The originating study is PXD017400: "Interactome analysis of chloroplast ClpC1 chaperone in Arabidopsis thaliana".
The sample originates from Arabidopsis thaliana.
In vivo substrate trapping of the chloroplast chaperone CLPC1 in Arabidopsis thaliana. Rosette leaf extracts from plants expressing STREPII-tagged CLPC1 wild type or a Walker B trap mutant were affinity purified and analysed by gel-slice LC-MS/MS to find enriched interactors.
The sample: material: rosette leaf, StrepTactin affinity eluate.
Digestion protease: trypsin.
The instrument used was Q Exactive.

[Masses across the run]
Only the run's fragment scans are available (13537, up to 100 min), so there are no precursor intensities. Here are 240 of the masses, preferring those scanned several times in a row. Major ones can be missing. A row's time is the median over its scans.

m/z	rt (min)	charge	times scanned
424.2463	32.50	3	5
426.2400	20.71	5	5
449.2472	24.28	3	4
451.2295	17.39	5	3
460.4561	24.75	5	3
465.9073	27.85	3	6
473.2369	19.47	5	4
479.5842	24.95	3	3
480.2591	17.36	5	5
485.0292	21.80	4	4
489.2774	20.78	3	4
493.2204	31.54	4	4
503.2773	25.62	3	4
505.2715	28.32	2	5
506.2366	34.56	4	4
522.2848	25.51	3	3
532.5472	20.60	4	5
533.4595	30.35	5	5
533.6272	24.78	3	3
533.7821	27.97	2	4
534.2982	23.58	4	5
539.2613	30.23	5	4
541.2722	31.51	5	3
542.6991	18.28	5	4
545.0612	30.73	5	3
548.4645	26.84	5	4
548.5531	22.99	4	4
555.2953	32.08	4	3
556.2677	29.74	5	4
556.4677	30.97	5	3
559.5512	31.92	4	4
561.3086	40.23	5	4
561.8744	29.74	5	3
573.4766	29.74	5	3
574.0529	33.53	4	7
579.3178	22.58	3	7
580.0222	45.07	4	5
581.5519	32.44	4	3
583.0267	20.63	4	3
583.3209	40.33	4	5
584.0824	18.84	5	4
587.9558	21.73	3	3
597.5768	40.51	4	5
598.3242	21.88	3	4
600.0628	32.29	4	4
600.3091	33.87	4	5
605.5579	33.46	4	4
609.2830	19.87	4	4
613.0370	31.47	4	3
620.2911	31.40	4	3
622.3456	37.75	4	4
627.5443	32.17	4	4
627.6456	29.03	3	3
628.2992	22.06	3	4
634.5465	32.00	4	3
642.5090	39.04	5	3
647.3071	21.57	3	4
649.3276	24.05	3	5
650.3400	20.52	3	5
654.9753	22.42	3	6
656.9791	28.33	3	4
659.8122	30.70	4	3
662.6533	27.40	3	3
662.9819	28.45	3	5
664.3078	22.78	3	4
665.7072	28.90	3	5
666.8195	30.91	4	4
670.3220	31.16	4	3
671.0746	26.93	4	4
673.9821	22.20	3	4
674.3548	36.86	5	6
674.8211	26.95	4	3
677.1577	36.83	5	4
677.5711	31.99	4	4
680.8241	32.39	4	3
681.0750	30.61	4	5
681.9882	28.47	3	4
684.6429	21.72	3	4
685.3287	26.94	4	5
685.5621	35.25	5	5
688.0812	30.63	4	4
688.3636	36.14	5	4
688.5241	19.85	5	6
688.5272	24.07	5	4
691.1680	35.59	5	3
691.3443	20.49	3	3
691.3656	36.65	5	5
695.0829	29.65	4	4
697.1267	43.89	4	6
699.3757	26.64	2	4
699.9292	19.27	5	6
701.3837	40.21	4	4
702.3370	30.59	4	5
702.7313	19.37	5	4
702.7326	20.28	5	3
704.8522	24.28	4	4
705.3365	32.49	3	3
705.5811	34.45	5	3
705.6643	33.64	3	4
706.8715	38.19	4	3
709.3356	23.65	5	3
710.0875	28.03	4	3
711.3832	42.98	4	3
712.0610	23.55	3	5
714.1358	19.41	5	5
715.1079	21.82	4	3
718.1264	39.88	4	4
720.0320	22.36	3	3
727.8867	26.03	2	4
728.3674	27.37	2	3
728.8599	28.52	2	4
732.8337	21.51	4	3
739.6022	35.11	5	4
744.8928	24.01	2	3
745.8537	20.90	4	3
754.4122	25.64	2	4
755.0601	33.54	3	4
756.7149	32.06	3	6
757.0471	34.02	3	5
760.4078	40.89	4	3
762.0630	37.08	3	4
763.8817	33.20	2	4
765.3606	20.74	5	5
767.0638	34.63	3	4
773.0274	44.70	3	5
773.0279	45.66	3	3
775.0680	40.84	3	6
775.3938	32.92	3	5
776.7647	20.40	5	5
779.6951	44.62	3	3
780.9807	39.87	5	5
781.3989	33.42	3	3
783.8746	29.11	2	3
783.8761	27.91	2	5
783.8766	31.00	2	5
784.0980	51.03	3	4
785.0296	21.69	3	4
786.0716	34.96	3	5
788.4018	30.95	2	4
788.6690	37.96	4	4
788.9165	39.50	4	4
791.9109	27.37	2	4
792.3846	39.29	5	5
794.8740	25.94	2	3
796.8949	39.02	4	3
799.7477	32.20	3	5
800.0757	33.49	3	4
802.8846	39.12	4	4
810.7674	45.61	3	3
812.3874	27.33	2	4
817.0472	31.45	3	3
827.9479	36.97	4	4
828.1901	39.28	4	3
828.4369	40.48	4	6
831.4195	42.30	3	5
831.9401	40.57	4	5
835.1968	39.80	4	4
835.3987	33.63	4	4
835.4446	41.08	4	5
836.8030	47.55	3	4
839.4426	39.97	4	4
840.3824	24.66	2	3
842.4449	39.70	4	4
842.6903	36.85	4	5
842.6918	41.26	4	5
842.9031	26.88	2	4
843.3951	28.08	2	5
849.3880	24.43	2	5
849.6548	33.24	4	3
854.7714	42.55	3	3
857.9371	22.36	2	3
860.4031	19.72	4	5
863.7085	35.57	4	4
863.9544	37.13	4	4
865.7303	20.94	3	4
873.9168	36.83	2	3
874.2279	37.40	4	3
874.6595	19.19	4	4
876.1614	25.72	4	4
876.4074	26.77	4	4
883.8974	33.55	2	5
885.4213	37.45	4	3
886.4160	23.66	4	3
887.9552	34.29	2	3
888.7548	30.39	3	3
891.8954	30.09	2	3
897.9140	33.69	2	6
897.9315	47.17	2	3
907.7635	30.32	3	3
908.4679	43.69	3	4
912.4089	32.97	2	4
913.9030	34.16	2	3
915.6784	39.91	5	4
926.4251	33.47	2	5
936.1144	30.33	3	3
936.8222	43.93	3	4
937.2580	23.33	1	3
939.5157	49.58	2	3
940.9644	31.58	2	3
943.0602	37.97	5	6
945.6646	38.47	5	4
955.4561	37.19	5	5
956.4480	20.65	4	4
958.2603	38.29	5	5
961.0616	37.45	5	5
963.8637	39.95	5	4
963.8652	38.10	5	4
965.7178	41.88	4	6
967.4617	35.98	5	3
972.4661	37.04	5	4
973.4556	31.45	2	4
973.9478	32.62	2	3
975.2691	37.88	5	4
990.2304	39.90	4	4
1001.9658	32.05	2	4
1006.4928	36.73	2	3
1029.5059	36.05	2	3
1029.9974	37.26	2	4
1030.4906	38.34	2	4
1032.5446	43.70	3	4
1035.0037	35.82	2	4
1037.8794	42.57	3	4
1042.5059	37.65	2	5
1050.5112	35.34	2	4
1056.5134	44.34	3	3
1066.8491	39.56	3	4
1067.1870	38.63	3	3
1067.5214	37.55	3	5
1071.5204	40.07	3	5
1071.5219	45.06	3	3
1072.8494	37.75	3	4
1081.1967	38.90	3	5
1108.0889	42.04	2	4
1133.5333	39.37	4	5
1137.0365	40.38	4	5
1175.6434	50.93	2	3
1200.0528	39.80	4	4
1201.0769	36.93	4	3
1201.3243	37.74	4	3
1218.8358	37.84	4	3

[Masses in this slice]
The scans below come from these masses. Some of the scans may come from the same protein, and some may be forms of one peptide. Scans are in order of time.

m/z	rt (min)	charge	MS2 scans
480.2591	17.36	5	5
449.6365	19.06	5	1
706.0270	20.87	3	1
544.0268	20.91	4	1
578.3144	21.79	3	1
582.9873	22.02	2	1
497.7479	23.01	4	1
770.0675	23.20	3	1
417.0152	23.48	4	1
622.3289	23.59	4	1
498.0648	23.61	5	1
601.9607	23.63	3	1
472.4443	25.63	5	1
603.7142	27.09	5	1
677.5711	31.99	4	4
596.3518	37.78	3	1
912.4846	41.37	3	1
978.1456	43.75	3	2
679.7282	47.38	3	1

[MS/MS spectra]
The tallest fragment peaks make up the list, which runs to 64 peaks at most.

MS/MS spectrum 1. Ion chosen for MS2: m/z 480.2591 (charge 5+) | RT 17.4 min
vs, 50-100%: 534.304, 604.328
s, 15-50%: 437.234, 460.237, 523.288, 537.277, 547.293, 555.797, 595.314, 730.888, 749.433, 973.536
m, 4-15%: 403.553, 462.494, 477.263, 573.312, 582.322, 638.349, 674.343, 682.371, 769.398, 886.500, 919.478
Top hit: EAVKHFGPAPGVPHSHSKPYVR
Confidence in the match: fairly high
Source protein: Large ribosomal subunit protein eL18y (RPL18B, P42791)
Marked peaks: 534.304 y4, 749.433 y6, 886.500 y7, 973.536 y8, 555.797 y9²⁺, 604.328 y10²⁺, 682.371 y12²⁺, 730.888 y13²⁺, 769.398 b7, 595.314 y10-H2O²⁺, 547.293 b5-H2O, 919.478 b9-H2O, 460.237 b9-H2O²⁺, 537.277 b11-H2O²⁺, 674.343 internal PHSHSK

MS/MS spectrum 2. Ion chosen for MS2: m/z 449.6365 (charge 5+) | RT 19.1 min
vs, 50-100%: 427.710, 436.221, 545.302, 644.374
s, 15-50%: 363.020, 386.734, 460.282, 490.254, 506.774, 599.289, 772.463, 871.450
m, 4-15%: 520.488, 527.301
Top hit: KKYQAHDPDNQFKVGDVVR
Confidence in the match: fairly high
Source protein: Small ribosomal subunit protein uS17c (RPS17, P16180)
Marked peaks: 545.302 y5, 644.374 y6, 772.463 y7, 386.734 y7²⁺, 871.450 b7, 436.221 b7²⁺, 599.289 b10²⁺, 527.301 y5-H2O, 427.710 b7-NH3²⁺

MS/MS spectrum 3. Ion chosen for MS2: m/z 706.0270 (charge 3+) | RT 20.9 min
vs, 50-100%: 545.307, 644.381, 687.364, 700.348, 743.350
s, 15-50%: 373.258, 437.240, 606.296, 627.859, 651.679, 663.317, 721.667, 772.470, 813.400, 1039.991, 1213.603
Compared with scan 2, the neutral mass is about 128.09 Da lighter. The peaks in common include that scan's y5, y6 and y7. Moved by the same mass: scan 2's b7 to 743.350 (b6 here).
Top hit: KYQAHDPDNQFKVGDVVR
Confidence in the match: fairly high
Source protein: Small ribosomal subunit protein uS17c (RPS17, P16180)
Marked peaks: 373.258 y3, 545.307 y5, 644.381 y6, 772.470 y7, 687.364 y12²⁺, 813.400 y14²⁺, 743.350 b6, 700.348 parent-NH3³⁺

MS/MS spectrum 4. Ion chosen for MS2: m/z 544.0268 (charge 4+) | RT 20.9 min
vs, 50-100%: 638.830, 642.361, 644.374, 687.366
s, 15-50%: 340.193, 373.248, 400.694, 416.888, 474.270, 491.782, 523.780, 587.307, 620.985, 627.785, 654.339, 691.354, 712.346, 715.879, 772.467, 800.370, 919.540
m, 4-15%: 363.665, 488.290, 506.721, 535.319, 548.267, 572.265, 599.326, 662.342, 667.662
Top hit: K(+57.02)YQAHDPDNQFKVGDVVR
Confidence in the match: very low
Competing matches: KYQAH(+57.02)DPDNQFKVGDVVR [very low]; KYQAHD(+57.02)PDNQFKVGDVVR [very low]
The fragments leave the site open.
Source protein: Small ribosomal subunit protein uS17c (RPS17, P16180), if the peptide is right
Marked peaks (top candidate): 488.290 y4, 644.374 y6, 772.467 y7, 919.540 y8, 638.830 y11²⁺, 687.366 y12²⁺, 800.370 b6, 400.694 b6²⁺, 506.721 b8²⁺, 627.785 b10²⁺

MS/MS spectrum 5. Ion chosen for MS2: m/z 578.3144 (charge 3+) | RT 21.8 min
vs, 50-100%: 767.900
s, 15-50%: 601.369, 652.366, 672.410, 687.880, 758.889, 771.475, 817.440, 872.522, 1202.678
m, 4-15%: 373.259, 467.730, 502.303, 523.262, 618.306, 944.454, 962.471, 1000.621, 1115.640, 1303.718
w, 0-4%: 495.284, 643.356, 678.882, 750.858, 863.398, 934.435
Top hit: VVC(+57.02)ATSDKTVAVEVVR
Confidence in the match: high
Source protein: Small ribosomal subunit protein uS17c (RPS17, P16180)
Marked peaks: 373.259 y3, 502.303 y4, 601.369 y5, 672.410 y6, 771.475 y7, 872.522 y8, 1000.621 y9, 1115.640 y10, 1202.678 y11, 1303.718 y12, 652.366 y12²⁺, 687.880 y13²⁺, 767.900 y14²⁺, 817.440 y15²⁺, 962.471 b9, 643.356 y12-H2O²⁺, 678.882 y13-H2O²⁺, 758.889 y14-H2O²⁺, 944.454 b9-H2O

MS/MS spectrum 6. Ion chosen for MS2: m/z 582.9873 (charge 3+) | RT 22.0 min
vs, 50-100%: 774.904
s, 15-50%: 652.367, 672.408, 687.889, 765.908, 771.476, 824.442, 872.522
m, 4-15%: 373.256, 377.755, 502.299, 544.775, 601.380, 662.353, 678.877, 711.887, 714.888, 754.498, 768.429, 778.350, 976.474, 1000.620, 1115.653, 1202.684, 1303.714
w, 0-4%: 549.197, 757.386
Compared with scan 5, this peptide measures about 14.02 Da heavier. Shared peaks include scan 5's y7, y8, y9, y10, y11, y12, y12²⁺ and y13²⁺. Shifted by that mass, divided by the ion's charge: scan 5's b9 to 976.474, y14²⁺ to 774.904, y15²⁺ to 824.442.
Top hit: VVC(+71.04)ATSDKTVAVEVVR
Confidence in the match: fairly high
Source protein: Small ribosomal subunit protein uS17c (RPS17, P16180)
Marked peaks: 373.256 y3, 502.299 y4, 672.408 y6, 771.476 y7, 872.522 y8, 1000.620 y9, 1115.653 y10, 1202.684 y11, 1303.714 y12, 652.367 y12²⁺, 687.889 y13²⁺, 774.904 y14²⁺, 824.442 y15²⁺, 976.474 b9, 678.877 y13-H2O²⁺, 765.908 y14-H2O²⁺

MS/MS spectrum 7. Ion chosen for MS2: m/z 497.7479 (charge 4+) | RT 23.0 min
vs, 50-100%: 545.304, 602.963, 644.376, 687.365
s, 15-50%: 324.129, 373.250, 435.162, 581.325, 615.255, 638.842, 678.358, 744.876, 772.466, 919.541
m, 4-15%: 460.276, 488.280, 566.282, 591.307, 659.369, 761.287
Compared with scan 3, this peptide measures about 128.10 Da lighter. The peaks in common include that scan's y3, y5, y6, y7 and y12²⁺. Shifted by that mass: that scan's b6 to 615.255 (b5 here).
Top hit: YQAHDPDNQFKVGDVVR
Confidence in the match: high
Source protein: Small ribosomal subunit protein uS17c (RPS17, P16180)
Marked peaks: 373.250 y3, 488.280 y4, 545.304 y5, 644.376 y6, 772.466 y7, 919.541 y8, 460.276 y8²⁺, 581.325 y10²⁺, 638.842 y11²⁺, 687.365 y12²⁺, 744.876 y13²⁺, 566.282 y15³⁺, 615.255 b5, 678.358 y12-H2O²⁺, 324.129 internal AHD

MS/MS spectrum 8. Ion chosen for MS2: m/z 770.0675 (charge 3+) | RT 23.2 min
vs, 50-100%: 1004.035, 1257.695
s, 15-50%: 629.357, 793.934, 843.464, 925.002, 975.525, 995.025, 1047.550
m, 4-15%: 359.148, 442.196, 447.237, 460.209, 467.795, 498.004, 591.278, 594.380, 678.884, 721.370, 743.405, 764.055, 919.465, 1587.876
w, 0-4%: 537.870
Top hit: (+42.01)-ATSGTYVTEVPLKGSAEKHYK
Confidence in the match: high
Source protein: MLP-like protein 328 (MLP328, Q9ZVF3)
Marked peaks: 447.237 y3, 919.465 y8, 1047.550 y9, 1257.695 y11, 629.357 y11²⁺, 678.884 y12²⁺, 743.405 y13²⁺, 793.934 y14²⁺, 843.464 y15²⁺, 925.002 y16²⁺, 975.525 y17²⁺, 1004.035 y18²⁺, 460.209 b5, 995.025 y18-H2O²⁺, 442.196 b5-H2O, 764.055 parent-H2O³⁺

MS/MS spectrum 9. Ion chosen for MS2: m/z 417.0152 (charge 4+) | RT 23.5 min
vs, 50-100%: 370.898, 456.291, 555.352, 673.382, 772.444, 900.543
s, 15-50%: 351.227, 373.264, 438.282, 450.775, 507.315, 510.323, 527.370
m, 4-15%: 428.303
Top hit: VRVTVPLKVYHVVR
Confidence in the match: high
Source protein: Ferredoxin-thioredoxin reductase subunit A2, chloroplastic (FTRA2, Q8LBP6)
Marked peaks: 510.323 y4, 673.382 y5, 772.444 y6, 900.543 y7, 450.775 y7²⁺, 507.315 y8²⁺, 370.898 y9³⁺, 456.291 b4, 555.352 b5, 438.282 b4-H2O, 527.370 a5

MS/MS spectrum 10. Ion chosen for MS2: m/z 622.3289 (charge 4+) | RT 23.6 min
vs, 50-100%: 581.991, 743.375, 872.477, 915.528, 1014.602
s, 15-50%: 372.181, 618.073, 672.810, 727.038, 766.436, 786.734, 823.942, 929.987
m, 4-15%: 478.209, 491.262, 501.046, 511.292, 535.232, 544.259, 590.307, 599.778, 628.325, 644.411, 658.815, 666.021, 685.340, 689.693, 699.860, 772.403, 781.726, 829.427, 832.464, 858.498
Against scan 3, this peptide measures about 370.23 Da heavier. Moved by the same mass, divided by the ion's charge: that scan's y5 to 915.528 (y8 here), y6 to 1014.602 (y9 here), y12²⁺ to 872.477 (y15²⁺ here).
Top hit: KYQAHDPDNQFKVGDVVRLEK
Confidence in the match: high
Source protein: Small ribosomal subunit protein uS17c (RPS17, P16180)
Marked peaks: 644.411 y5, 858.498 y7, 915.528 y8, 1014.602 y9, 766.436 y13²⁺, 511.292 y13³⁺, 823.942 y14²⁺, 872.477 y15²⁺, 581.991 y15³⁺, 929.987 y16²⁺, 666.021 y17³⁺, 689.693 y18³⁺, 786.734 y20³⁺, 590.307 y20⁴⁺, 491.262 b4, 628.325 b5, 372.181 b6²⁺, 478.209 b8²⁺, 535.232 b9²⁺, 672.810 b11²⁺, 618.073 parent-NH3⁴⁺, 829.427 parent³⁺

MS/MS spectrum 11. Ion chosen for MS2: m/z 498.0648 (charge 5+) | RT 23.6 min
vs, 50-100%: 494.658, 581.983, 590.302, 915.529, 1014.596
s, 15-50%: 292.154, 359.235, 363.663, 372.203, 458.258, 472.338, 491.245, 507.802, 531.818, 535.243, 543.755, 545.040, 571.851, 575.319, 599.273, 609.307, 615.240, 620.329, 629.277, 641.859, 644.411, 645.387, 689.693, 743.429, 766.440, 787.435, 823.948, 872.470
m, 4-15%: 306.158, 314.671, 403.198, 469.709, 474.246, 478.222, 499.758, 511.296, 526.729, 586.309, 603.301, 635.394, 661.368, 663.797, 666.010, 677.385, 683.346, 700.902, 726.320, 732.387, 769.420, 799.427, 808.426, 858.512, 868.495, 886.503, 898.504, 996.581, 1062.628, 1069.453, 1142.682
The same neutral mass as scan 10, in a different charge state and at about the same time. The peaks in common include that scan's y9, y13²⁺, y13³⁺, y14²⁺, y15²⁺, y15³⁺, y17³⁺ and y18³⁺.
Top hit: KYQAHDPDNQFKVGDVVRLEK
Confidence in the match: high
Source protein: Small ribosomal subunit protein uS17c (RPS17, P16180)
Marked peaks: 644.411 y5, 858.512 y7, 915.529 y8, 458.258 y8²⁺, 1014.596 y9, 507.802 y9²⁺, 1142.682 y10, 571.851 y10²⁺, 645.387 y11²⁺, 766.440 y13²⁺, 511.296 y13³⁺, 823.948 y14²⁺, 872.470 y15²⁺, 581.983 y15³⁺, 620.329 y16³⁺, 666.010 y17³⁺, 689.693 y18³⁺, 732.387 y19³⁺, 478.222 b8²⁺, 1069.453 b9, 535.243 b9²⁺, 599.273 b10²⁺, 898.504 y8-NH3, 996.581 y9-H2O, 700.902 y12-NH3²⁺, 403.198 b3-NH3, 726.320 b6-NH3, 363.663 b6-NH3²⁺, 469.709 b8-NH3²⁺, 526.729 b9-NH3²⁺, 663.797 b11-H2O²⁺, 494.658 parent-NH3⁵⁺

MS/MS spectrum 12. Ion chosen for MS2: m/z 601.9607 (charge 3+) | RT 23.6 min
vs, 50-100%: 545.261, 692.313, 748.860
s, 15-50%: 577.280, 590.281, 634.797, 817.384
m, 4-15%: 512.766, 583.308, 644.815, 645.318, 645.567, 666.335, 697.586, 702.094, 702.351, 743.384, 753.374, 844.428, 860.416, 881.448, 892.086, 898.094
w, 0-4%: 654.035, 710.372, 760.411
Top hit: GLHLDDEYTASVGRDR
Confidence in the match: fairly high
Source protein: F28J7.36 protein (F28J7.36, Q9SGI2)
Marked peaks: 760.411 y7, 512.766 y9²⁺, 577.280 y10²⁺, 634.797 y11²⁺, 692.313 y12²⁺, 748.860 y13²⁺, 817.384 y14²⁺, 545.261 y14³⁺, 743.384 y7-NH3, 844.428 y8-NH3

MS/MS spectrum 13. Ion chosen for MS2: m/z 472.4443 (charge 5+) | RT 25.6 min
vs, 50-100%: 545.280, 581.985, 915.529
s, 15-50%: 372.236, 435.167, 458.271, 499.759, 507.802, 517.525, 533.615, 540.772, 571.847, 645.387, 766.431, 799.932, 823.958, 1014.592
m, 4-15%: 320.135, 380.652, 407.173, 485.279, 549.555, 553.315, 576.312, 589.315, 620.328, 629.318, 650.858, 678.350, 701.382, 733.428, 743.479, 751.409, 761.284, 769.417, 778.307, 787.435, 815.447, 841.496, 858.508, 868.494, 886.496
Against scan 10, the neutral mass is about 128.10 Da lighter. The peaks in common include scan 10's y7, y8, y9, y13²⁺, y14²⁺ and y15³⁺.
Top hit: YQAHDPDNQFKVGDVVRLEK
Confidence in the match: high
Source protein: Small ribosomal subunit protein uS17c (RPS17, P16180)
Marked peaks: 743.479 y6, 372.236 y6²⁺, 858.508 y7, 915.529 y8, 458.271 y8²⁺, 1014.592 y9, 507.802 y9²⁺, 571.847 y10²⁺, 645.387 y11²⁺, 766.431 y13²⁺, 823.958 y14²⁺, 581.985 y15³⁺, 620.328 y16³⁺, 815.447 y14-NH3²⁺

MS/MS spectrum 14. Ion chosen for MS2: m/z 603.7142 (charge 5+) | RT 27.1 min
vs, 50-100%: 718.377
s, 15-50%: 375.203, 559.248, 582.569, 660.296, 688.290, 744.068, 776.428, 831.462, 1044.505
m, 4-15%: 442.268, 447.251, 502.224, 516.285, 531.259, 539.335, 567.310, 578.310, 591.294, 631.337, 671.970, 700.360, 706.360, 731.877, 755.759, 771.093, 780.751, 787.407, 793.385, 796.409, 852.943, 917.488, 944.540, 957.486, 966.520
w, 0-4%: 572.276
Top hit: SREEGEPGQIVKIEAPIHSSNVM(+15.99)LYSK
Confidence in the match: fairly high
Source protein: Large ribosomal subunit protein uL24c (RPL24, P92959)
Marked peaks: 957.486 y8, 1044.505 y9, 591.294 y10²⁺, 731.877 y13²⁺, 796.409 y14²⁺, 531.259 y14³⁺, 852.943 y15²⁺, 966.520 y17²⁺, 744.068 y20³⁺, 776.428 y21³⁺, 502.224 b4, 559.248 b5, 688.290 b6, 917.488 b17²⁺, 660.296 a6, 442.268 internal KIEA

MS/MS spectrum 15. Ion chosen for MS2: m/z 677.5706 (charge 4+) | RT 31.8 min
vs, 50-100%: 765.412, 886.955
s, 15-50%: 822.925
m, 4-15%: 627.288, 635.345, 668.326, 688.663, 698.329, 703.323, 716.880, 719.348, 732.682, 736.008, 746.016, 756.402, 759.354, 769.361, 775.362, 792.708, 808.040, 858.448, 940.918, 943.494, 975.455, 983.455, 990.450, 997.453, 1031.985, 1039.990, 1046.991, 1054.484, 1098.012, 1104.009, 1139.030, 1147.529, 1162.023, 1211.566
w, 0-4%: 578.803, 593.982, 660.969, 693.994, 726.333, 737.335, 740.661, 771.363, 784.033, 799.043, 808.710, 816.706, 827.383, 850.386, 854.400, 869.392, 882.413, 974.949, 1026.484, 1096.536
Top hit: GKTDKDGWYPPGHGDVFPSLM(+15.99)N(+0.98)SGK
Confidence in the match: very low
Competing matches: M(+15.99)GC(+57.02)SDFLEGRTEIVVKDC(+57.02)FWNK [very low]
Another sequence also explains some of the peaks.
Source protein: UTP--glucose-1-phosphate uridylyltransferase 1 (UGP1, P57751), if the peptide is right
Marked peaks (top candidate): 850.386 y8, 997.453 y9, 1096.536 y10, 1211.566 y11, 703.323 y13²⁺, 1031.985 y19²⁺, 769.361 y21³⁺, 854.400 b24³⁺, 771.363 y15-H2O²⁺

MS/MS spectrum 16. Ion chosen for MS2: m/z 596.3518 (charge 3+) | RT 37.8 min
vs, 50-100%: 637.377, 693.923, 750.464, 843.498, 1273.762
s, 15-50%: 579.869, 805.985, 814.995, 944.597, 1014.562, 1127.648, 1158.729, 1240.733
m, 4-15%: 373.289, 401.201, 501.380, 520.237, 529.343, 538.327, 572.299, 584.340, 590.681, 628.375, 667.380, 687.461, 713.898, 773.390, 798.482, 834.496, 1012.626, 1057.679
Top hit: TGELIDTIEKWKLLK
Confidence in the match: high
Source protein: Large ribosomal subunit protein uL24c (RPL24, P92959)
Marked peaks: 501.380 y4, 687.461 y5, 944.597 y7, 1057.679 y8, 529.343 y8²⁺, 1158.729 y9, 579.869 y9²⁺, 1273.762 y10, 637.377 y10²⁺, 693.923 y11²⁺, 750.464 y12²⁺, 814.995 y13²⁺, 843.498 y14²⁺, 401.201 b4, 628.375 y10-H2O²⁺, 805.985 y13-H2O²⁺, 834.496 y14-H2O²⁺, 590.681 parent-NH3³⁺

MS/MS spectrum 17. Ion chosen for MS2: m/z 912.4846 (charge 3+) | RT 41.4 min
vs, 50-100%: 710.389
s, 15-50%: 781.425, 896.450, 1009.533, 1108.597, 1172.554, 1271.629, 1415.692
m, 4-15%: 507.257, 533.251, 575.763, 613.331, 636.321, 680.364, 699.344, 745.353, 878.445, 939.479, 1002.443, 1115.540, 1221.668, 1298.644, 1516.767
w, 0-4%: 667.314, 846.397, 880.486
Top hit: FAPDQSVEQLGVSGVLVLDAPPSGPAGK
Confidence in the match: fairly high
Source protein: Protease Do-like 1, chloroplastic (DEGP1, O22609)
Marked peaks: 613.331 y7, 710.389 y8, 781.425 y9, 896.450 y10, 1009.533 y11, 1108.597 y12, 1221.668 y13, 745.353 b7, 1002.443 b9, 1115.540 b10, 1172.554 b11, 1271.629 b12, 1415.692 b14, 878.445 y10-H2O, 507.257 internal PPSGPA

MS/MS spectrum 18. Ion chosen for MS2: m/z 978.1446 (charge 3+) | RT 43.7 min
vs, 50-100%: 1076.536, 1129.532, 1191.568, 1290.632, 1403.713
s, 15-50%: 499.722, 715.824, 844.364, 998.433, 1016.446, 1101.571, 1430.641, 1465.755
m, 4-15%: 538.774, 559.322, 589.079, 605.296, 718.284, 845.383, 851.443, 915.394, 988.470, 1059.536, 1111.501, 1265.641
Top hit: ATSDHAFNATIWDVLVDPEYQGQGLGK
Confidence in the match: fairly high
Source protein: GCN5-related N-acetyltransferase 2, chloroplastic (NSI, Q7X9V3)
Marked peaks: 559.322 y6, 1076.536 y10, 538.774 y10²⁺, 1191.568 y11, 1290.632 y12, 1403.713 y13, 844.364 b8, 915.394 b9, 1016.446 b10, 1129.532 b11, 1430.641 b13, 715.824 b13²⁺, 998.433 b10-H2O, 499.722 b10-H2O²⁺

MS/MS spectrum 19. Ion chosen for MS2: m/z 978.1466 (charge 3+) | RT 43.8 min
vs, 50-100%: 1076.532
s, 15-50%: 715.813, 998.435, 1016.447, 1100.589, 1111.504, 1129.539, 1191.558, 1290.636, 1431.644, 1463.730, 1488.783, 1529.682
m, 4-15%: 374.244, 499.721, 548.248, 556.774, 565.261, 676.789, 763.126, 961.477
Same precursor as scan 18 and at about the same time. Recurring here: scan 18's b10, b11, b13²⁺, y10, y11 and y12.
Top hit: ATSDHAFNATIWDVLVDPEYQGQGLGK
Confidence in the match: fairly high
Source protein: GCN5-related N-acetyltransferase 2, chloroplastic (NSI, Q7X9V3)
Marked peaks: 374.244 y4, 1076.532 y10, 1191.558 y11, 1290.636 y12, 1016.447 b10, 1129.539 b11, 565.261 b11²⁺, 715.813 b13²⁺, 1529.682 b14, 961.477 y9-H2O, 998.435 b10-H2O, 499.721 b10-H2O²⁺, 1111.504 b11-H2O

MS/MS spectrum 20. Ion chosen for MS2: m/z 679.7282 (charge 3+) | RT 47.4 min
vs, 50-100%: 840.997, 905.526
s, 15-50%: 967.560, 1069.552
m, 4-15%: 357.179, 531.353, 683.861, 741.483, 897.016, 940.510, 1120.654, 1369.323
Top hit: NLEAEILRDIEPISLLAK
Confidence in the match: low
Source protein: RING-type E3 ubiquitin transferase (AT9943_LOCUS12894, A0A7G2ERR4), if the peptide is right
Marked peaks: 531.353 y5, 741.483 y7, 840.997 y15²⁺, 905.526 y16²⁺, 357.179 b3, 897.016 y16-NH3²⁺

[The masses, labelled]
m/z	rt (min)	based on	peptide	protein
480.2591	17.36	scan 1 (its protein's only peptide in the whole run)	EAVKHFGPAPGVPHSHSKPYVR	RPL18B (rests on one peptide)
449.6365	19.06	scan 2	KKYQAHDPDNQFKVGDVVR	RPS17
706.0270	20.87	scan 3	KYQAHDPDNQFKVGDVVR	RPS17
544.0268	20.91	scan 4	K(+57.02)YQAHDPDNQFKVGDVVR (only a guess)	RPS17, if the peptide is right
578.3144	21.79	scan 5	VVC(+57.02)ATSDKTVAVEVVR	RPS17
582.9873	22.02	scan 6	VVC(+71.04)ATSDKTVAVEVVR	RPS17
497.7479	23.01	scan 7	YQAHDPDNQFKVGDVVR	RPS17
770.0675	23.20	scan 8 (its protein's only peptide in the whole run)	(+42.01)-ATSGTYVTEVPLKGSAEKHYK	MLP328 (rests on one peptide)
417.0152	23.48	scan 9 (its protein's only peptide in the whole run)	VRVTVPLKVYHVVR	FTRA2 (rests on one peptide)
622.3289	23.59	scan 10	KYQAHDPDNQFKVGDVVRLEK	RPS17
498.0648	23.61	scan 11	KYQAHDPDNQFKVGDVVRLEK	RPS17
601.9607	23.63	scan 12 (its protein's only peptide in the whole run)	GLHLDDEYTASVGRDR	F28J7.36 (rests on one peptide)
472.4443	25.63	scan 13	YQAHDPDNQFKVGDVVRLEK	RPS17
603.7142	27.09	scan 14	SREEGEPGQIVKIEAPIHSSNVM(+15.99)LYSK	RPL24
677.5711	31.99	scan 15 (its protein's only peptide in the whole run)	GKTDKDGWYPPGHGDVFPSLM(+15.99)N(+0.98)SGK (only a guess)	UGP1, if the peptide is right (rests on one peptide)
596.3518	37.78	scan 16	TGELIDTIEKWKLLK	RPL24
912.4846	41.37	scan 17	FAPDQSVEQLGVSGVLVLDAPPSGPAGK	DEGP1
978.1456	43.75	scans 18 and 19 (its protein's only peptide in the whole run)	ATSDHAFNATIWDVLVDPEYQGQGLGK	NSI (rests on one peptide)
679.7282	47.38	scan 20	NLEAEILRDIEPISLLAK (uncertain)	RING-type E3 ubiquitin transferase (A0A7G2ERR4), if the peptide is right

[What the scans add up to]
- Scans 2, 3, 5, 6, 7, 10, 11 and 13: 6 peptides of Small ribosomal subunit protein uS17c (RPS17, P16180). These scans cover residues 57-72 and 87-108 of its 149 residues. Scan 4 may belong here too.
- Scans 14 and 16: 2 peptides of Large ribosomal subunit protein uL24c (RPL24, P92959). These scans cover residues 117-143 and 168-182 of its 198 residues.